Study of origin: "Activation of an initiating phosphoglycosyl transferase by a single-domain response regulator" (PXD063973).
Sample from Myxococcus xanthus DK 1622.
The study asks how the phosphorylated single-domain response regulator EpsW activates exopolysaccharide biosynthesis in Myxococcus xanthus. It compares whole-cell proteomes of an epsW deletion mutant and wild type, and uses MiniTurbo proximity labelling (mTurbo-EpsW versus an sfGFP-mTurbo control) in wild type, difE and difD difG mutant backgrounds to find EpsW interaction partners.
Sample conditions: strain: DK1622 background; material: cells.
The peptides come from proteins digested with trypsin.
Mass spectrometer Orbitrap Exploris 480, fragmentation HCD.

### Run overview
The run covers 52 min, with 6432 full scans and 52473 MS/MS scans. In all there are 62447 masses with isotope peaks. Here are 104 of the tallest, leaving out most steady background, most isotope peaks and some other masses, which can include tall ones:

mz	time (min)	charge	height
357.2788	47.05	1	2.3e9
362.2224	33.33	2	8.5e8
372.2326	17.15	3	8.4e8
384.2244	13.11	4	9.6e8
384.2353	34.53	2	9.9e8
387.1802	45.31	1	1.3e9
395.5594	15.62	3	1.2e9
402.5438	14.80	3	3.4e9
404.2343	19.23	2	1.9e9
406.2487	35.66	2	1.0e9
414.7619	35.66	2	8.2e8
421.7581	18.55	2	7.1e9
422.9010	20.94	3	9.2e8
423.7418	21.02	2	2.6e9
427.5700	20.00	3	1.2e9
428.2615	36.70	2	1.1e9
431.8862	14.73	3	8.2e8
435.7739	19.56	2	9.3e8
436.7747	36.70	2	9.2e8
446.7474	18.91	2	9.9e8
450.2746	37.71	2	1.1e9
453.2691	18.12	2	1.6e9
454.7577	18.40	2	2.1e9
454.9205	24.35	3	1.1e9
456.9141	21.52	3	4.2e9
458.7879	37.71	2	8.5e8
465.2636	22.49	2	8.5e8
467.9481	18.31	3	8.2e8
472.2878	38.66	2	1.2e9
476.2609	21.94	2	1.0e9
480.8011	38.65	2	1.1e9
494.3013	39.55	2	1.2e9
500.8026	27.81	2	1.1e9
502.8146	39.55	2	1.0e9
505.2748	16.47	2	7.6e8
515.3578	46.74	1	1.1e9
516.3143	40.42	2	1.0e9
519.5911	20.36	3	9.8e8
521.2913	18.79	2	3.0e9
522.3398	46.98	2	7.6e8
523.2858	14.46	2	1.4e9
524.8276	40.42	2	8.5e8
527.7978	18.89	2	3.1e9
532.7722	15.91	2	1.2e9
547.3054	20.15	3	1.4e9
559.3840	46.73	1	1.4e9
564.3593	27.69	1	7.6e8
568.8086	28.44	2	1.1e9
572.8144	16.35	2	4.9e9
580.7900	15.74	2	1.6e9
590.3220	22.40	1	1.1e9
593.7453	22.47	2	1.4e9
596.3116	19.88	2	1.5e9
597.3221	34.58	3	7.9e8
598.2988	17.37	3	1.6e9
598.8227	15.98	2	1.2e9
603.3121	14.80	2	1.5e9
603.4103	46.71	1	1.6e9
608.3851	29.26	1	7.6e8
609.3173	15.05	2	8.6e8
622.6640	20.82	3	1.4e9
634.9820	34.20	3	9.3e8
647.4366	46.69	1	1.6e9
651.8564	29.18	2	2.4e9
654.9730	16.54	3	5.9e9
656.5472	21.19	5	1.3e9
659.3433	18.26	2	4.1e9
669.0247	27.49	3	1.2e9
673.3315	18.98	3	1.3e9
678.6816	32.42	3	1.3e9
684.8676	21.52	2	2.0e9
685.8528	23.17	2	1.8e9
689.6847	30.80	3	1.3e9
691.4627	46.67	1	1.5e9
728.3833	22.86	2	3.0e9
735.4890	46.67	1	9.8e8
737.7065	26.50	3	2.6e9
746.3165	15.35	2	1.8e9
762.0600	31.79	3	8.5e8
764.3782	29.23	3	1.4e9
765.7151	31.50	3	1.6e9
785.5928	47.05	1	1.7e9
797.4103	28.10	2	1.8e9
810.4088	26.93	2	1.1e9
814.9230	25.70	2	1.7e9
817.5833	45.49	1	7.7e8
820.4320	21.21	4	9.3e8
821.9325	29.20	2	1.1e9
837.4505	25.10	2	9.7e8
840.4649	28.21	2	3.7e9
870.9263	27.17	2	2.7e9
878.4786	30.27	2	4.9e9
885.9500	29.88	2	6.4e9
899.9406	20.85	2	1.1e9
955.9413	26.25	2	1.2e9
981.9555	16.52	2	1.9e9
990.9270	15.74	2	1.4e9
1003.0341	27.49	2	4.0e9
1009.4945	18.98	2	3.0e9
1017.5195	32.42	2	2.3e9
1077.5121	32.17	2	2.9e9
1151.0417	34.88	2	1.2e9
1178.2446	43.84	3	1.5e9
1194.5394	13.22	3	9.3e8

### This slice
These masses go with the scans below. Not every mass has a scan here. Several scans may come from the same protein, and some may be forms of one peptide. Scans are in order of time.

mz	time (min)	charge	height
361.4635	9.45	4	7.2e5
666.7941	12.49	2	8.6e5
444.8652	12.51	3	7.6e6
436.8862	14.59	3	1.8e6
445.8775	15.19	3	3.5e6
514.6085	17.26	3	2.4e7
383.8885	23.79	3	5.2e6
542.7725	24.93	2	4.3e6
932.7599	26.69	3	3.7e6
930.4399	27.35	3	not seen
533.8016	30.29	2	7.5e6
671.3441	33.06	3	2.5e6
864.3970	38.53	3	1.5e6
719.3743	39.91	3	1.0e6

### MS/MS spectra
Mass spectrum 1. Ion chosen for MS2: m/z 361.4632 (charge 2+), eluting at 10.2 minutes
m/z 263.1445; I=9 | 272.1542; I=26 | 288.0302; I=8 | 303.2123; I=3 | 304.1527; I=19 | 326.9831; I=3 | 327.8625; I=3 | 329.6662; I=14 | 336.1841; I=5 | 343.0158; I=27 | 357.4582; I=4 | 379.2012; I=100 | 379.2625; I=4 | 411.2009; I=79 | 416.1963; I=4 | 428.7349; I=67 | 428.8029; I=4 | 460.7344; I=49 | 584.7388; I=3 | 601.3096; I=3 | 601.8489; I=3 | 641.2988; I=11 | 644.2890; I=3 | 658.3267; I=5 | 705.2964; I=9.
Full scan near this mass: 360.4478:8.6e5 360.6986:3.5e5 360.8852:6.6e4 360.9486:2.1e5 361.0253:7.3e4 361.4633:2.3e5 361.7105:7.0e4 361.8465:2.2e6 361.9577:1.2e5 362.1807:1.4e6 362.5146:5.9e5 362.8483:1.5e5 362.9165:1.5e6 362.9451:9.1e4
Assigned peaks: no assignments
Call: unassigned

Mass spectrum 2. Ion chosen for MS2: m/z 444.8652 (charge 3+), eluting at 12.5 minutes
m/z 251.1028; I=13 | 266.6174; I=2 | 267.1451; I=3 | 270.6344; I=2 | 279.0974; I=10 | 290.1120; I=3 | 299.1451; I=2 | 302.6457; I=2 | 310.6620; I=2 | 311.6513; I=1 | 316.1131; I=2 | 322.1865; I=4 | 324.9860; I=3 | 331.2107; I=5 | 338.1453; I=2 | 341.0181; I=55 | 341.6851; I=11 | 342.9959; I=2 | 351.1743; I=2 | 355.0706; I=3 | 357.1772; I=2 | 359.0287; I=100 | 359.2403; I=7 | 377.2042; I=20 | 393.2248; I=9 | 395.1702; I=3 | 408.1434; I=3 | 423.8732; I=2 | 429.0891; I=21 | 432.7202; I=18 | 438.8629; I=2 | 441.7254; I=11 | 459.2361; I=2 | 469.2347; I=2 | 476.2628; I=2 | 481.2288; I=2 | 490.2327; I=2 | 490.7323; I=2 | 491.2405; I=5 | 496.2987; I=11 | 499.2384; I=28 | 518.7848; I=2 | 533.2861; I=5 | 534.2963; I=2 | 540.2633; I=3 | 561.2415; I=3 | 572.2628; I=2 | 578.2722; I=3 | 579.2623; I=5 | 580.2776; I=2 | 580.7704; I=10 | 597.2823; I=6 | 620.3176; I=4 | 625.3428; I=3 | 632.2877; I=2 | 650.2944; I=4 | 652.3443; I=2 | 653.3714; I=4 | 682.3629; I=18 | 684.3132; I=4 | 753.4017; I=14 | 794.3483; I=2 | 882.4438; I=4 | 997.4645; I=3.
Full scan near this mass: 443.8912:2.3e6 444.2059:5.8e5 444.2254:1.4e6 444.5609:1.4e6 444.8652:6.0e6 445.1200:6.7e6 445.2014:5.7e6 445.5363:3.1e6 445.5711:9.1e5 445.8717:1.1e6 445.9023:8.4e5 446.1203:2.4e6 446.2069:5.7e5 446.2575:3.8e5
Assigned peaks:
y(3)+: 359.2403
y(4)+: 496.2987
y(5)+: 625.3428
y(6)+: 682.3629
y(6)++: 341.6851
y(7)+: 753.4017
y(7)++: 377.2042
y(8)+: 882.4438
y(8)++: 441.7254
y(9)+: 997.4645
y(9)++: 499.2384
y(10)++: 580.7704
y(8)-H2O++: 432.7202
y(9)-H2O++: 490.2327
y(10)-NH3++: 572.2628
precursor-H2O+++: 438.8629
DEA internal: 316.1131
YDE internal: 408.1434
y(9)-H2O++ isotope: 490.7323
Call: GDYDEAGEHLAR
P(correct): 99%
Source protein: Tetratricopeptide repeat protein (MXAN_2465, Q1D9I8)
Apparently also in the isolation window: AEHGPSASGM(ox)AFR, 3+, precursor 445.20. Ions: y(2)+ 322.1865, b(3)+ 338.1453, y(3)+ 393.2248, b(4)+ 395.1702, y(4)+ 540.2633, y(5)+ 597.2823, y(6)+ 684.3132, b(9)+ 794.3483

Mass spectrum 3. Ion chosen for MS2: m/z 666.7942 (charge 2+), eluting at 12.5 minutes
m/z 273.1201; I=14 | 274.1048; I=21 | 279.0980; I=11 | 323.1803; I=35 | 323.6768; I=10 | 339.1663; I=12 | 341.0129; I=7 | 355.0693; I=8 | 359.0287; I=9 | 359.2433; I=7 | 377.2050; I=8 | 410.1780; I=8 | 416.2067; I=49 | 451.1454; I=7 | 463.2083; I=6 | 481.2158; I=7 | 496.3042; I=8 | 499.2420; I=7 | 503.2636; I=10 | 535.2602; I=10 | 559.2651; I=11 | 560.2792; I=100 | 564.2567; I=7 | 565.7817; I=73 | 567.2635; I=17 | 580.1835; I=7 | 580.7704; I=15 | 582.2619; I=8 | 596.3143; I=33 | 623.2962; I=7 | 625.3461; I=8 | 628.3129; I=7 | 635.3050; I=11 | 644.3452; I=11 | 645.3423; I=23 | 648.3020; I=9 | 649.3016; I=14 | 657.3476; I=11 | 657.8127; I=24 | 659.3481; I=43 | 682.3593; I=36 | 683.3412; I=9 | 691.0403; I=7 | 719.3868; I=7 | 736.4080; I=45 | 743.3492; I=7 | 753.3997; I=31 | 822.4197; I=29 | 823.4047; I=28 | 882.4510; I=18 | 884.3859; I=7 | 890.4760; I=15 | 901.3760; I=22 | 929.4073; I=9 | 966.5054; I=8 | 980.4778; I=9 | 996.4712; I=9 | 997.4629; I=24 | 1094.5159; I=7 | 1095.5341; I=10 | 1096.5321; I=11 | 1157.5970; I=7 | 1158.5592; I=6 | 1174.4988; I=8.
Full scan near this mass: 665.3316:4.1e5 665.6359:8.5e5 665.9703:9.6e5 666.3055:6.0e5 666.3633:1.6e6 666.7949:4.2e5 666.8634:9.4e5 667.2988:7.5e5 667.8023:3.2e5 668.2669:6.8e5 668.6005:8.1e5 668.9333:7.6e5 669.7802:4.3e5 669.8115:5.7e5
Same neutral mass as scan 2, in a different charge state and at about the same time. The peaks in common include that scan's y(5)+, y(6)+, y(7)+, y(7)++, y(8)+, y(9)+, y(9)++ and y(10)++.
Assigned peaks:
y(3)+: 359.2433
y(4)+: 496.3042
y(5)+: 625.3461
y(6)+: 682.3593
y(7)+: 753.3997
y(7)++: 377.2050
y(8)+: 882.4510
y(9)+: 997.4629
y(9)++: 499.2420
y(10)++: 580.7704
b(4)+: 451.1454
b(5)+: 580.1835
Call: GDYDEAGEHLAR
P(correct): 99%
Source protein: Tetratricopeptide repeat protein (MXAN_2465, Q1D9I8)

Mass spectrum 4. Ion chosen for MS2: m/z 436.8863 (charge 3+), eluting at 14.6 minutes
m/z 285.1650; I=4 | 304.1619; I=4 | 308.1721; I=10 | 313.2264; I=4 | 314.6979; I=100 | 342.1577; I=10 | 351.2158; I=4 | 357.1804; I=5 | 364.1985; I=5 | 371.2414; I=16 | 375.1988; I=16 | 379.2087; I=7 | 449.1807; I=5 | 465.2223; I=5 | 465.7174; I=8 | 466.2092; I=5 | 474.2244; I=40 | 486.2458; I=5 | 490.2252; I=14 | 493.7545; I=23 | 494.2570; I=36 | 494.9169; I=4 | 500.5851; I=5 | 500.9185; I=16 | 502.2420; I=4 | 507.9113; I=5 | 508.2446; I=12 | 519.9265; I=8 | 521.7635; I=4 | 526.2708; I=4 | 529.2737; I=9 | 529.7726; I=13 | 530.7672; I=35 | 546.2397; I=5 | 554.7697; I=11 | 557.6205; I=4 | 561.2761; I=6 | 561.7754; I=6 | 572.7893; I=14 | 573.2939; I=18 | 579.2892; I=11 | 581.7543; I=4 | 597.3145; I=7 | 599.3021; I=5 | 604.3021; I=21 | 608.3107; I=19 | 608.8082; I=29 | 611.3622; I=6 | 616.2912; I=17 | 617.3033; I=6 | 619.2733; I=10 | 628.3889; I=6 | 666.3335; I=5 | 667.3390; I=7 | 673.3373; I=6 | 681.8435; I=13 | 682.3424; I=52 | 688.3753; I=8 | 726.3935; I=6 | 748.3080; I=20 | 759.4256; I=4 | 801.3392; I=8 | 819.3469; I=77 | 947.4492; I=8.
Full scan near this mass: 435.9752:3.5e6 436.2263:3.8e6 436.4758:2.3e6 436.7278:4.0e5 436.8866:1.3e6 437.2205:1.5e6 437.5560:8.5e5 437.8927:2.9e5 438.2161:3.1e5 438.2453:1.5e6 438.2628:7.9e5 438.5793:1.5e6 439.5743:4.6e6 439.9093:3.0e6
Assigned peaks:
y(2)+: 304.1619
y(3)+: 375.1988
y(4)+: 490.2252
y(5)+: 619.2733
y(6)+: 748.3080
y(7)+: 819.3469
y(8)+: 947.4492
y(8)++: 474.2244
y(9)++: 530.7672
y(10)++: 604.3021
y(7)-H2O+: 801.3392
y(8)-H2O++: 465.2223
y(9)-H2O++: 521.7635
Call: TFLKAEEDAER
P(correct): 99%
Source protein: Peptidase M1 membrane alanine aminopeptidase domain-containing protein (MXAN_3159, Q1D7L1)
Apparently also in the isolation window: ALGHFASADGADTRPVR, 4+, precursor 435.98. Ions: y(3)+ 371.2414, b(4)+ 379.2087, b(6)+ 597.3145, y(5)+ 628.3889

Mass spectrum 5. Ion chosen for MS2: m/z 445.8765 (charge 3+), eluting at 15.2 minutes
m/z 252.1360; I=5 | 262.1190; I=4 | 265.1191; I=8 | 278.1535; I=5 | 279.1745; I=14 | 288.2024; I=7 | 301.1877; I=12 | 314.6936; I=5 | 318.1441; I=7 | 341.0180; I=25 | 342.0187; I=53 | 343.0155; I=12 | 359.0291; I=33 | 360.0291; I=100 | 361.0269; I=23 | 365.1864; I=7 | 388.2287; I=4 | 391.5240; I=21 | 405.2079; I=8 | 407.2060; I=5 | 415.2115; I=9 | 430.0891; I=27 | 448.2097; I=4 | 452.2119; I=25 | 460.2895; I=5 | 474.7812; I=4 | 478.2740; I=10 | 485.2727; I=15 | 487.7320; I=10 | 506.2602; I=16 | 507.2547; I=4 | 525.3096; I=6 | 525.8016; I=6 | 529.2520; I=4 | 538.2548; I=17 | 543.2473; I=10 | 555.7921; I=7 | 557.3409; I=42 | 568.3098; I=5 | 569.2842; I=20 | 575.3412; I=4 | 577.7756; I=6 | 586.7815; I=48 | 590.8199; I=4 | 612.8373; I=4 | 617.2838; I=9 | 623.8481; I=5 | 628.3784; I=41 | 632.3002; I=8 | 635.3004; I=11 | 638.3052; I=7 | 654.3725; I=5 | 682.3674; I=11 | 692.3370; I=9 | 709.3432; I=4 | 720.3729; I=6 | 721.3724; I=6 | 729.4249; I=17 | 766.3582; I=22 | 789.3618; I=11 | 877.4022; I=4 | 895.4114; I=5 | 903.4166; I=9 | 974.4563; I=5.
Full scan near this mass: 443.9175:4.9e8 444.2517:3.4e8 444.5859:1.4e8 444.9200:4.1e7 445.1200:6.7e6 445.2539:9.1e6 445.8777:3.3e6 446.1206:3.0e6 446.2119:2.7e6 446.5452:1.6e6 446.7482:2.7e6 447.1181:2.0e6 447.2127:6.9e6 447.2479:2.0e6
Assigned peaks:
y(2)+: 278.1535
y(3)+: 365.1864
y(4)+: 478.2740
y(5)+: 638.3052
y(6)+: 709.3432
y(7)+: 766.3582
y(8)+: 903.4166
y(8)++: 452.2119
y(9)+: 974.4563
y(9)++: 487.7320
y(10)++: 538.2548
y(11)++: 586.7815
y(11)+++: 391.5240
y(10)-H2O++: 529.2520
y(11)-H2O++: 577.7756
PTAH internal: 407.2060
Call: YPTAHGAC(cam)LSMK
P(correct): 99%
Source protein: Peptidase M1 membrane alanine aminopeptidase domain-containing protein (MXAN_3159, Q1D7L1)

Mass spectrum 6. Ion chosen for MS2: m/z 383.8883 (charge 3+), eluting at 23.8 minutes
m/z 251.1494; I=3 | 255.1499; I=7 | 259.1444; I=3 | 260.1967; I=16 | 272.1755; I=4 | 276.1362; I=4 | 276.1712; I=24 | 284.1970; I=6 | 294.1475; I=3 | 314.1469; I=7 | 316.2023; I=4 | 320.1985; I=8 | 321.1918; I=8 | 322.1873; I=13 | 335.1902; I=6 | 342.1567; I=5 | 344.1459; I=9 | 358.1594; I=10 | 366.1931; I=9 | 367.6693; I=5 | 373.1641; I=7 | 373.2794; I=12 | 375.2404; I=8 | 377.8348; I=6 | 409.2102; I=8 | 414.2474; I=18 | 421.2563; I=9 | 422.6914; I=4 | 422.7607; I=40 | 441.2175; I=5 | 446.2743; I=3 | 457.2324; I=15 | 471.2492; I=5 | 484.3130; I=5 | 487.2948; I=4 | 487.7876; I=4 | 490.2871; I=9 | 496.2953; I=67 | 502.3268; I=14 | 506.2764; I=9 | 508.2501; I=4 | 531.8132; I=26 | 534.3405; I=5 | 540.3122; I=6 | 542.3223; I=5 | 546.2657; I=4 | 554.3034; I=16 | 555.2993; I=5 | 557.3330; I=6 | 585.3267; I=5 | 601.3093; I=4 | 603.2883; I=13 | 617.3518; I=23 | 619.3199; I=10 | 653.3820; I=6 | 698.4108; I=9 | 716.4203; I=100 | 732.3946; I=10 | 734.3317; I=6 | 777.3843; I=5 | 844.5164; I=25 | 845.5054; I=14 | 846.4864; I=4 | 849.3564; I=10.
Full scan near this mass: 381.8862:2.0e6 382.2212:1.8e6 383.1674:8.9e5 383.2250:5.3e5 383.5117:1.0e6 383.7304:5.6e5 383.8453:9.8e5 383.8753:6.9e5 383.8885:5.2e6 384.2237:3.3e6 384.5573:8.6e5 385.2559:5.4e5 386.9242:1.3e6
Assigned peaks:
y(2)+: 260.1967
y(3)+: 373.2794
y(4)+: 502.3268
y(5)+: 617.3518
y(6)+: 716.4203
y(7)+: 844.5164
y(7)++: 422.7607
y(8)++: 496.2953
y(9)++: 531.8132
b(7)+: 777.3843
y(4)-H2O+: 484.3130
y(6)-H2O+: 698.4108
y(7)-NH3++: 414.2474
y(8)-H2O++: 487.2948
y(8)-NH3++: 487.7876
FK internal: 276.1712
VDE internal: 344.1459
DEL internal: 358.1594
FKV internal: 375.2404
AFKV internal: 446.2743
VDEL internal: 457.2324
DELI internal: 471.2492
Call: SAFKVDELIK
P(correct): 99%
Source protein: Ribosomal RNA large subunit methyltransferase E (rlmE, Q1D841)

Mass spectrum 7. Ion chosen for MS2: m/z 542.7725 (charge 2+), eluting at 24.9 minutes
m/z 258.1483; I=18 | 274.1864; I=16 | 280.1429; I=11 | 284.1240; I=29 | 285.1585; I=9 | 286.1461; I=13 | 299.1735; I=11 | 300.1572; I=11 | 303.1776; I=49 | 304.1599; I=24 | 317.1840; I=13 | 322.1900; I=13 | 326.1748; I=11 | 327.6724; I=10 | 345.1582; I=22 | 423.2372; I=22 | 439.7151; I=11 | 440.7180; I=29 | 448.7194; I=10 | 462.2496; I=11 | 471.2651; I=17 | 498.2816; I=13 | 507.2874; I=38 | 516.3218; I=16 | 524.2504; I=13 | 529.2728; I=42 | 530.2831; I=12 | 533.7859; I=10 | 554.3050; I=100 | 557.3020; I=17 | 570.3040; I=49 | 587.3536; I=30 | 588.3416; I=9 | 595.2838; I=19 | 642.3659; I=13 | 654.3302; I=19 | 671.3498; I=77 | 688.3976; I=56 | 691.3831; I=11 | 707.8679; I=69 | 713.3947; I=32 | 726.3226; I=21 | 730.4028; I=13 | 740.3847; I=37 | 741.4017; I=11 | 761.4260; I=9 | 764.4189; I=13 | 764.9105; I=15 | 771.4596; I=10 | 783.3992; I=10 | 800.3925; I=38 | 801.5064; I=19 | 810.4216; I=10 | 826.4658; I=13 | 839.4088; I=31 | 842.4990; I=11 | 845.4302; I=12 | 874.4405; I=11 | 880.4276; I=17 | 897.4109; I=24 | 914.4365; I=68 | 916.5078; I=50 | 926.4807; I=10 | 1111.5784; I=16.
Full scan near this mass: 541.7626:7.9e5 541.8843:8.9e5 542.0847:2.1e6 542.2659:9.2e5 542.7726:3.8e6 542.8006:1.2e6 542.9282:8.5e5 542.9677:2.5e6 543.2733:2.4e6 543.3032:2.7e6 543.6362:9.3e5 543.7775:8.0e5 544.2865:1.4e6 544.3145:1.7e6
Assigned peaks:
y(2)+: 322.1900
y(3)+: 423.2372
y(4)+: 570.3040
y(5)+: 671.3498
y(6)+: 800.3925
y(7)+: 914.4365
b(3)+: 285.1585
y(5)-NH3+: 654.3302
y(5)-NH3++: 327.6724
y(7)-NH3+: 897.4109
y(7)-H2O++: 448.7194
Call: GLNETFTFR
P(correct): 99%
Source protein: Peptidase M1 membrane alanine aminopeptidase domain-containing protein (MXAN_3159, Q1D7L1)

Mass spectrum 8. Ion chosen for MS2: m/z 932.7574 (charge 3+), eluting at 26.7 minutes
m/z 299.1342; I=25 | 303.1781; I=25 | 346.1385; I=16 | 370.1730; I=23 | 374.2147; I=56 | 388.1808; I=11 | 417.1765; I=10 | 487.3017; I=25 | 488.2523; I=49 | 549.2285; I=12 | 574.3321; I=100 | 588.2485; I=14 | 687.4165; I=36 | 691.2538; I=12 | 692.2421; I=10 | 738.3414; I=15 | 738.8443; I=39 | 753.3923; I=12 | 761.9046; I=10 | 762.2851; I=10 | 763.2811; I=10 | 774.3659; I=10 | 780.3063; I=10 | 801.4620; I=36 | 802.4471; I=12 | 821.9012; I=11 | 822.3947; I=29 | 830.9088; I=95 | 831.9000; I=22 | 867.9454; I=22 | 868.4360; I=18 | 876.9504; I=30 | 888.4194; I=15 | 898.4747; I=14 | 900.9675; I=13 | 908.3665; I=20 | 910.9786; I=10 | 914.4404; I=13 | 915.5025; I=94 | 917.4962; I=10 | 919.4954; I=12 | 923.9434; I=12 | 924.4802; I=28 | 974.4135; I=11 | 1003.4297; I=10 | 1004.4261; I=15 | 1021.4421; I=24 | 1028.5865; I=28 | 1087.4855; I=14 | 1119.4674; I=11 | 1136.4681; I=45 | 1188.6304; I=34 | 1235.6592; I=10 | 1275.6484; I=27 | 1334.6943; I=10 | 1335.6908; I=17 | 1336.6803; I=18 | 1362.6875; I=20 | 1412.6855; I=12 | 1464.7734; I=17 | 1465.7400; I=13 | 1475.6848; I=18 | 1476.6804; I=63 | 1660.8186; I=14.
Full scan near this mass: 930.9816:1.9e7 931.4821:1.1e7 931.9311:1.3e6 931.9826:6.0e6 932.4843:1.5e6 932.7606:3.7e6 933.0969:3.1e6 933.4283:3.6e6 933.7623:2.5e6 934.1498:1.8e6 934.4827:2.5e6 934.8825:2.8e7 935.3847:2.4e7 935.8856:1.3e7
Assigned peaks:
y(2)+: 303.1781
y(3)+: 374.2147
y(4)+: 487.3017
y(5)+: 574.3321
y(6)+: 687.4165
y(7)+: 801.4620
y(8)+: 915.5025
y(9)+: 1028.5865
y(10)+: 1188.6304
y(11)+: 1275.6484
y(12)+: 1362.6875
y(15)+: 1660.8186
y(15)++: 830.9088
y(16)++: 888.4194
b(5)+: 549.2285
b(7)+: 780.3063
b(8)+: 908.3665
b(9)+: 1021.4421
b(10)+: 1136.4681
y(8)-NH3+: 898.4747
y(15)-H2O++: 821.9012
y(15)-NH3++: 822.3947
b(3)-H2O+: 346.1385
b(4)-H2O+: 417.1765
b(6)-H2O+: 691.2538
b(6)-NH3+: 692.2421
b(7)-H2O+: 762.2851
b(7)-NH3+: 763.2811
b(9)-H2O+: 1003.4297
b(9)-NH3+: 1004.4261
PSN internal: 299.1342
Call: ESFANC(cam)AQLDPSNSSC(cam)INNLSLAQR
P(correct): 99%
Source protein: Tetratricopeptide repeat protein (MXAN_2465, Q1D9I8)

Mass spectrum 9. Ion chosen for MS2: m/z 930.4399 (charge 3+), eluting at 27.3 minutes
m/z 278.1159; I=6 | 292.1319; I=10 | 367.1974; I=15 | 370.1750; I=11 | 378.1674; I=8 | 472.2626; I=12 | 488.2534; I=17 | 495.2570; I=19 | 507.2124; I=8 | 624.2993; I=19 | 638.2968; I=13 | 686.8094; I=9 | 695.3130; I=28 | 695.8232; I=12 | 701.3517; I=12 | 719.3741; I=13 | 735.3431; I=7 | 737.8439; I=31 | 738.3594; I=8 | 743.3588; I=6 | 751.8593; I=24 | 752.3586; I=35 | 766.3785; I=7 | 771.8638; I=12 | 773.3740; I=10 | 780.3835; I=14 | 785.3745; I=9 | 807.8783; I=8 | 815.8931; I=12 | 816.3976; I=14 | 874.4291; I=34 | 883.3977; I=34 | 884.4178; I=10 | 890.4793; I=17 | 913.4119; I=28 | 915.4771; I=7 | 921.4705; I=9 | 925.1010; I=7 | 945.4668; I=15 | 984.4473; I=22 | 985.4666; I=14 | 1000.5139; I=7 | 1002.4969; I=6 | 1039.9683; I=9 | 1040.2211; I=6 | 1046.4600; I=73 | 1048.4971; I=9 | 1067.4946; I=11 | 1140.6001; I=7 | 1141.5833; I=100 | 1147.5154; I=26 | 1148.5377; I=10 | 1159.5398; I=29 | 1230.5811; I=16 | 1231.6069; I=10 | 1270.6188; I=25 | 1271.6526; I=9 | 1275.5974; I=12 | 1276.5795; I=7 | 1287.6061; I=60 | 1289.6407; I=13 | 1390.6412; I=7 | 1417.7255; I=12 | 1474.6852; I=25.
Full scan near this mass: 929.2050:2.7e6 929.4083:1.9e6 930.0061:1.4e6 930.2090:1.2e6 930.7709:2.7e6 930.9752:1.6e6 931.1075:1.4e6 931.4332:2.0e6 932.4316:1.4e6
Assigned peaks:
y(3)+: 367.1974
y(5)+: 495.2570
y(6)+: 624.2993
y(7)+: 752.3586
y(8)+: 883.3977
y(9)+: 1046.4600
y(10)+: 1159.5398
y(11)+: 1230.5811
y(12)+: 1287.6061
b(2)+: 278.1159
b(7)+: 913.4119
b(8)+: 984.4473
b(9)+: 1147.5154
b(10)++: 638.2968
b(11)++: 695.3130
b(12)++: 751.8593
b(14)++: 815.8931
YQ internal: 292.1319
b(14)++ isotope: 816.3976
Call: YNQEHLQAYQNLGAIYMQEGAYGK
P(correct): 99%
Source protein: Tetratricopeptide repeat protein (MXAN_2465, Q1D9I8)

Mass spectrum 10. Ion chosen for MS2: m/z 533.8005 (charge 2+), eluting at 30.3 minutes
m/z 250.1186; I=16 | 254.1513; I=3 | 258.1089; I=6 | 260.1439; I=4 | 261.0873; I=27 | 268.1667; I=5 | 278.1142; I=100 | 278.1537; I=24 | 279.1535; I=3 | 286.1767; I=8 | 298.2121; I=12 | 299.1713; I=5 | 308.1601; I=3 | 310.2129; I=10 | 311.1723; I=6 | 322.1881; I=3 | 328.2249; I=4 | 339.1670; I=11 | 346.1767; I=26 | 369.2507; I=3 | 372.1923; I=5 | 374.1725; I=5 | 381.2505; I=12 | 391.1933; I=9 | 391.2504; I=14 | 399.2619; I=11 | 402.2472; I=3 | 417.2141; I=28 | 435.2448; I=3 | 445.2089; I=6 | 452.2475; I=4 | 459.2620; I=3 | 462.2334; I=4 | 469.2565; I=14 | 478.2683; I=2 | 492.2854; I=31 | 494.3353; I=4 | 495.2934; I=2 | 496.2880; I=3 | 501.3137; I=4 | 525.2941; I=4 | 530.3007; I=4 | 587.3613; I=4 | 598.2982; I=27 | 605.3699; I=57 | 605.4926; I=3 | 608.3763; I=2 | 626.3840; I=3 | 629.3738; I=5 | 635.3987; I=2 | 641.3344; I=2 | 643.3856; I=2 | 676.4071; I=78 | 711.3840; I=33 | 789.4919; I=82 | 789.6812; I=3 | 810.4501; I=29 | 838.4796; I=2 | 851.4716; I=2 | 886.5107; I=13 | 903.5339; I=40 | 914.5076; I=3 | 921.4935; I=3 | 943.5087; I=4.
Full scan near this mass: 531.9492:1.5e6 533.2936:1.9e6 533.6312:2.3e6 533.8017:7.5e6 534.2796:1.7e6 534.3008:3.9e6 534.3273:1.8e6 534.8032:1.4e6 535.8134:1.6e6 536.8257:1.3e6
Assigned peaks:
y(2)+: 278.1537
y(4)+: 492.2854
y(5)+: 605.3699
y(6)+: 676.4071
y(7)+: 789.4919
y(8)+: 903.5339
b(2)+: 278.1142
b(4)+: 462.2334
y(2)-H2O+: 260.1439
y(5)-H2O+: 587.3613
y(8)-NH3+: 886.5107
b(2)-NH3+: 261.0873
b(3)-NH3+: 374.1725
b(4)-NH3+: 445.2089
a(2)+: 250.1186
precursor-NH3++: 525.2941
ALT-H2O internal: 268.1667
ALT internal: 286.1767
LAL internal: 298.2121
NLA internal: 299.1713
LTL-H2O internal: 310.2129
LTL internal: 328.2249
LALT internal: 399.2619
LTLM internal: 459.2620
Call: YNLALTLMK
P(correct): 99%
Source protein: Tetratricopeptide repeat protein (MXAN_2465, Q1D9I8)

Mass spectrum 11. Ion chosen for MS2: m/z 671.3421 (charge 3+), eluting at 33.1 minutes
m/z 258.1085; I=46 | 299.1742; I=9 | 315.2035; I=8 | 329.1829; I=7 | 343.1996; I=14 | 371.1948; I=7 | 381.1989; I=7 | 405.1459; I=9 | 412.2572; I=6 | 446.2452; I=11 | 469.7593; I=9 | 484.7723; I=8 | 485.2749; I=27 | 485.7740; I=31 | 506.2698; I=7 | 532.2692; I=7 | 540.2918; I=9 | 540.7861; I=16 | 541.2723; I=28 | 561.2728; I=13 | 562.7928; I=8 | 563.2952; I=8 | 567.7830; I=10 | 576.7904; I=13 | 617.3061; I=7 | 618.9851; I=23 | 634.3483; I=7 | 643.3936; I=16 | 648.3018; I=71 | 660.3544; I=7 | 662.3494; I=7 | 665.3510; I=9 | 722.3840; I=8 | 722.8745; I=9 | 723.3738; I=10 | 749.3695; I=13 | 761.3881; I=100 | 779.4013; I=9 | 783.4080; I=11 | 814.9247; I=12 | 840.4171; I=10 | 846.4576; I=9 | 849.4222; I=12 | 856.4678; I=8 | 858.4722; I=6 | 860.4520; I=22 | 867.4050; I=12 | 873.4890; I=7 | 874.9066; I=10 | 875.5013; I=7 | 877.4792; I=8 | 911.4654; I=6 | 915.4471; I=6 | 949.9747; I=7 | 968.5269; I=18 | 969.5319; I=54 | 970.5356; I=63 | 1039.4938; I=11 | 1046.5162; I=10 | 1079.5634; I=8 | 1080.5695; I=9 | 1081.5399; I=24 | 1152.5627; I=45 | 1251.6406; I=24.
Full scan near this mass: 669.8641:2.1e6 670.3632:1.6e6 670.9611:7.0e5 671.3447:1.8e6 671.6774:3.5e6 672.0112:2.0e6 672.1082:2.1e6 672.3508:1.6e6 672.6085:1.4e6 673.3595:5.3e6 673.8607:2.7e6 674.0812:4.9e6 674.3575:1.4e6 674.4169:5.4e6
Assigned peaks:
y(3)+: 315.2035
y(4)+: 446.2452
y(5)+: 561.2728
y(6)+: 648.3018
y(7)+: 761.3881
y(7)++: 381.1989
y(8)+: 860.4520
y(10)+: 1046.5162
y(18)++: 949.9747
b(7)+: 722.3840
b(10)+: 1081.5399
b(10)++: 541.2723
b(11)+: 1152.5627
b(11)++: 576.7904
b(12)+: 1251.6406
b(16)++: 849.4222
b(10)-H2O++: 532.2692
b(11)-H2O++: 567.7830
b(16)-H2O++: 840.4171
SDMA internal: 405.1459
Call: LTELHAGPFDAVISDMAPK
P(correct): 99%
Source protein: Ribosomal RNA large subunit methyltransferase E (rlmE, Q1D841)

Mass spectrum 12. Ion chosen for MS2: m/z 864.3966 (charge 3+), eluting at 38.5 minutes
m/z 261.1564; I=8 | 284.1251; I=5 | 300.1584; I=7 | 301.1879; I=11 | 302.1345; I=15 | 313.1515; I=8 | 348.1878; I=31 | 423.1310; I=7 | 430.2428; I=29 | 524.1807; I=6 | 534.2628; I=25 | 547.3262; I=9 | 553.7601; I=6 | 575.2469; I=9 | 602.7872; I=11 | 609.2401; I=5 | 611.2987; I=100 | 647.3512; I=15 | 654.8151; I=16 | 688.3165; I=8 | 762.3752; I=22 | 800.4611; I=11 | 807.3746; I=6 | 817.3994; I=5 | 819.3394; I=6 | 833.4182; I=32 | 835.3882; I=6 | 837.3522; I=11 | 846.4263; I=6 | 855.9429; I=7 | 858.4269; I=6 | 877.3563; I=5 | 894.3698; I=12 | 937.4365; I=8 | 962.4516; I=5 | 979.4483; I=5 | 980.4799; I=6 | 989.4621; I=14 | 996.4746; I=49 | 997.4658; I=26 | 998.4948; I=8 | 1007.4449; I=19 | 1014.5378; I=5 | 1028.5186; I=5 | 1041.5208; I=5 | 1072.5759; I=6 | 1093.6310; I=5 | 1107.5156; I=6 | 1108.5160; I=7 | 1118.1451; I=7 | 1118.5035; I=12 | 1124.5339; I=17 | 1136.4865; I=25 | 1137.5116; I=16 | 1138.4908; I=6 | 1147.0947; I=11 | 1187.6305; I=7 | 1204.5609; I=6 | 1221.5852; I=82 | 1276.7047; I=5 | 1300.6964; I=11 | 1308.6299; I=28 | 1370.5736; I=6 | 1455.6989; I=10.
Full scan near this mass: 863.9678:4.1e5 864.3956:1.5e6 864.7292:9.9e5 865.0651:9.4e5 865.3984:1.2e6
Assigned peaks:
y(2)+: 261.1564
y(3)+: 348.1878
y(4)+: 534.2628
y(5)+: 647.3512
y(6)+: 762.3752
y(7)+: 833.4182
y(8)+: 996.4746
y(9)+: 1124.5339
y(10)+: 1221.5852
y(10)++: 611.2987
y(11)+: 1308.6299
y(11)++: 654.8151
y(12)+: 1455.6989
b(3)+: 302.1345
b(5)+: 609.2401
b(7)+: 837.3522
b(8)+: 894.3698
b(9)+: 1007.4449
b(10)+: 1136.4865
b(12)+: 1370.5736
y(8)-NH3+: 979.4483
y(9)-NH3+: 1107.5156
y(9)-H2O++: 553.7601
y(10)-NH3+: 1204.5609
y(10)-NH3++: 602.7872
b(3)-H2O+: 284.1251
b(7)-H2O+: 819.3394
b(10)-H2O+: 1118.5035
SPQ internal: 313.1515
FC(cam)D internal: 423.1310
TFC(cam)D internal: 524.1807
PQYAD internal: 575.2469
y(9)-NH3+ isotope: 1108.5160
Call: AETFC(cam)DLGLEFSPQYADLWSNK
P(correct): 99%
Source protein: Tetratricopeptide repeat protein (MXAN_2465, Q1D9I8)

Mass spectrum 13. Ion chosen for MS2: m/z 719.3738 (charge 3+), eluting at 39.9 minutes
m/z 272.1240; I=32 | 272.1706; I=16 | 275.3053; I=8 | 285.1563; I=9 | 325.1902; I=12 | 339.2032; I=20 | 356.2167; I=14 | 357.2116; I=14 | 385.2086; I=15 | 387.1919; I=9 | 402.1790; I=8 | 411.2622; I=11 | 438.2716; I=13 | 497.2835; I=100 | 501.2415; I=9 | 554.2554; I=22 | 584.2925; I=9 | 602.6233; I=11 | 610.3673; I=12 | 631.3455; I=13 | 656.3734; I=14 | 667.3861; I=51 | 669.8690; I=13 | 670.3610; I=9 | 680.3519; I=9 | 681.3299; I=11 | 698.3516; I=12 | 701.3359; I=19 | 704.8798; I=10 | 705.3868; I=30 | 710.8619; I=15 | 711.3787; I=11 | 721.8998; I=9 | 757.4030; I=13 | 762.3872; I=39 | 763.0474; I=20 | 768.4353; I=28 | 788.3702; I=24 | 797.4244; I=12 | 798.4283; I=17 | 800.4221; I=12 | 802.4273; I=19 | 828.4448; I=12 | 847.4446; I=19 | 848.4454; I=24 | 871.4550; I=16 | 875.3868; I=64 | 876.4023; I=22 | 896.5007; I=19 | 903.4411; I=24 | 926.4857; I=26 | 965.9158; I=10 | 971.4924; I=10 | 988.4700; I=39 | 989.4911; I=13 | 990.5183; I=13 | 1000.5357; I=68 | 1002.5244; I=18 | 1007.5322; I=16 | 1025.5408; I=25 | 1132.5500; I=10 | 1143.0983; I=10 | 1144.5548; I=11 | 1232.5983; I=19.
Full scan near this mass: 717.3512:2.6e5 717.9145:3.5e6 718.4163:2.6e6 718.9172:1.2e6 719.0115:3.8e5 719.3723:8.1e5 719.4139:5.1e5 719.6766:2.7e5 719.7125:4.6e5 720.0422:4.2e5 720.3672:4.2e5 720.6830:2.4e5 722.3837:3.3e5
Assigned peaks:
y(2)+: 272.1706
y(4)+: 497.2835
y(5)+: 610.3673
y(6)+: 667.3861
y(7)+: 768.4353
y(8)+: 896.5007
y(9)+: 1025.5408
b(3)+: 272.1240
b(4)+: 385.2086
b(6)+: 631.3455
y(9)-H2O+: 1007.5322
a(4)+: 357.2116
LPQ internal: 339.2032
SQW internal: 402.1790
Call: DVGLFVSQWVEQTGLPQPR
P(correct): 99%
Source protein: Peptidase M1 membrane alanine aminopeptidase domain-containing protein (MXAN_3159, Q1D7L1)

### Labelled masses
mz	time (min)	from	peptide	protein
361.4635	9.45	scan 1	not assigned	-
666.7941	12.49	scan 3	GDYDEAGEHLAR	Tetratricopeptide repeat protein (Q1D9I8)
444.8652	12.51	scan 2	GDYDEAGEHLAR	Tetratricopeptide repeat protein (Q1D9I8)
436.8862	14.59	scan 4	TFLKAEEDAER	Peptidase M1 membrane alanine aminopeptidase domain-containing protein (Q1D7L1)
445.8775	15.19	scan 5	YPTAHGAC(cam)LSMK	Peptidase M1 membrane alanine aminopeptidase domain-containing protein (Q1D7L1)
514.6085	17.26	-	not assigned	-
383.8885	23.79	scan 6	SAFKVDELIK	rlmE
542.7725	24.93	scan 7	GLNETFTFR	Peptidase M1 membrane alanine aminopeptidase domain-containing protein (Q1D7L1)
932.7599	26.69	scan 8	ESFANC(cam)AQLDPSNSSC(cam)INNLSLAQR	Tetratricopeptide repeat protein (Q1D9I8)
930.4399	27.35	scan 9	YNQEHLQAYQNLGAIYMQEGAYGK	Tetratricopeptide repeat protein (Q1D9I8)
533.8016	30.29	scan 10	YNLALTLMK	Tetratricopeptide repeat protein (Q1D9I8)
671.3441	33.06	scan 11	LTELHAGPFDAVISDMAPK	rlmE
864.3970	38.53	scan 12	AETFC(cam)DLGLEFSPQYADLWSNK	Tetratricopeptide repeat protein (Q1D9I8)
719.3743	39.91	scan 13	DVGLFVSQWVEQTGLPQPR	Peptidase M1 membrane alanine aminopeptidase domain-containing protein (Q1D7L1)

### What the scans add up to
- Scans 2, 3, 8, 9, 10 and 12: 5 peptides of Tetratricopeptide repeat protein (MXAN_2465, Q1D9I8). These scans cover residues 9-30, 53-76, 96-104, 140-151 and 181-205 of its 312 residues.
- Scans 4, 5, 7 and 13: 4 peptides of Peptidase M1 membrane alanine aminopeptidase domain-containing protein (MXAN_3159, Q1D7L1). These scans cover residues 123-134, 334-344, 809-827 and 876-884 of its 1103 residues.
- Scans 6 and 11: 2 peptides of Ribosomal RNA large subunit methyltransferase E (rlmE, Q1D841). These scans cover residues 31-40 and 107-125 of its 213 residues.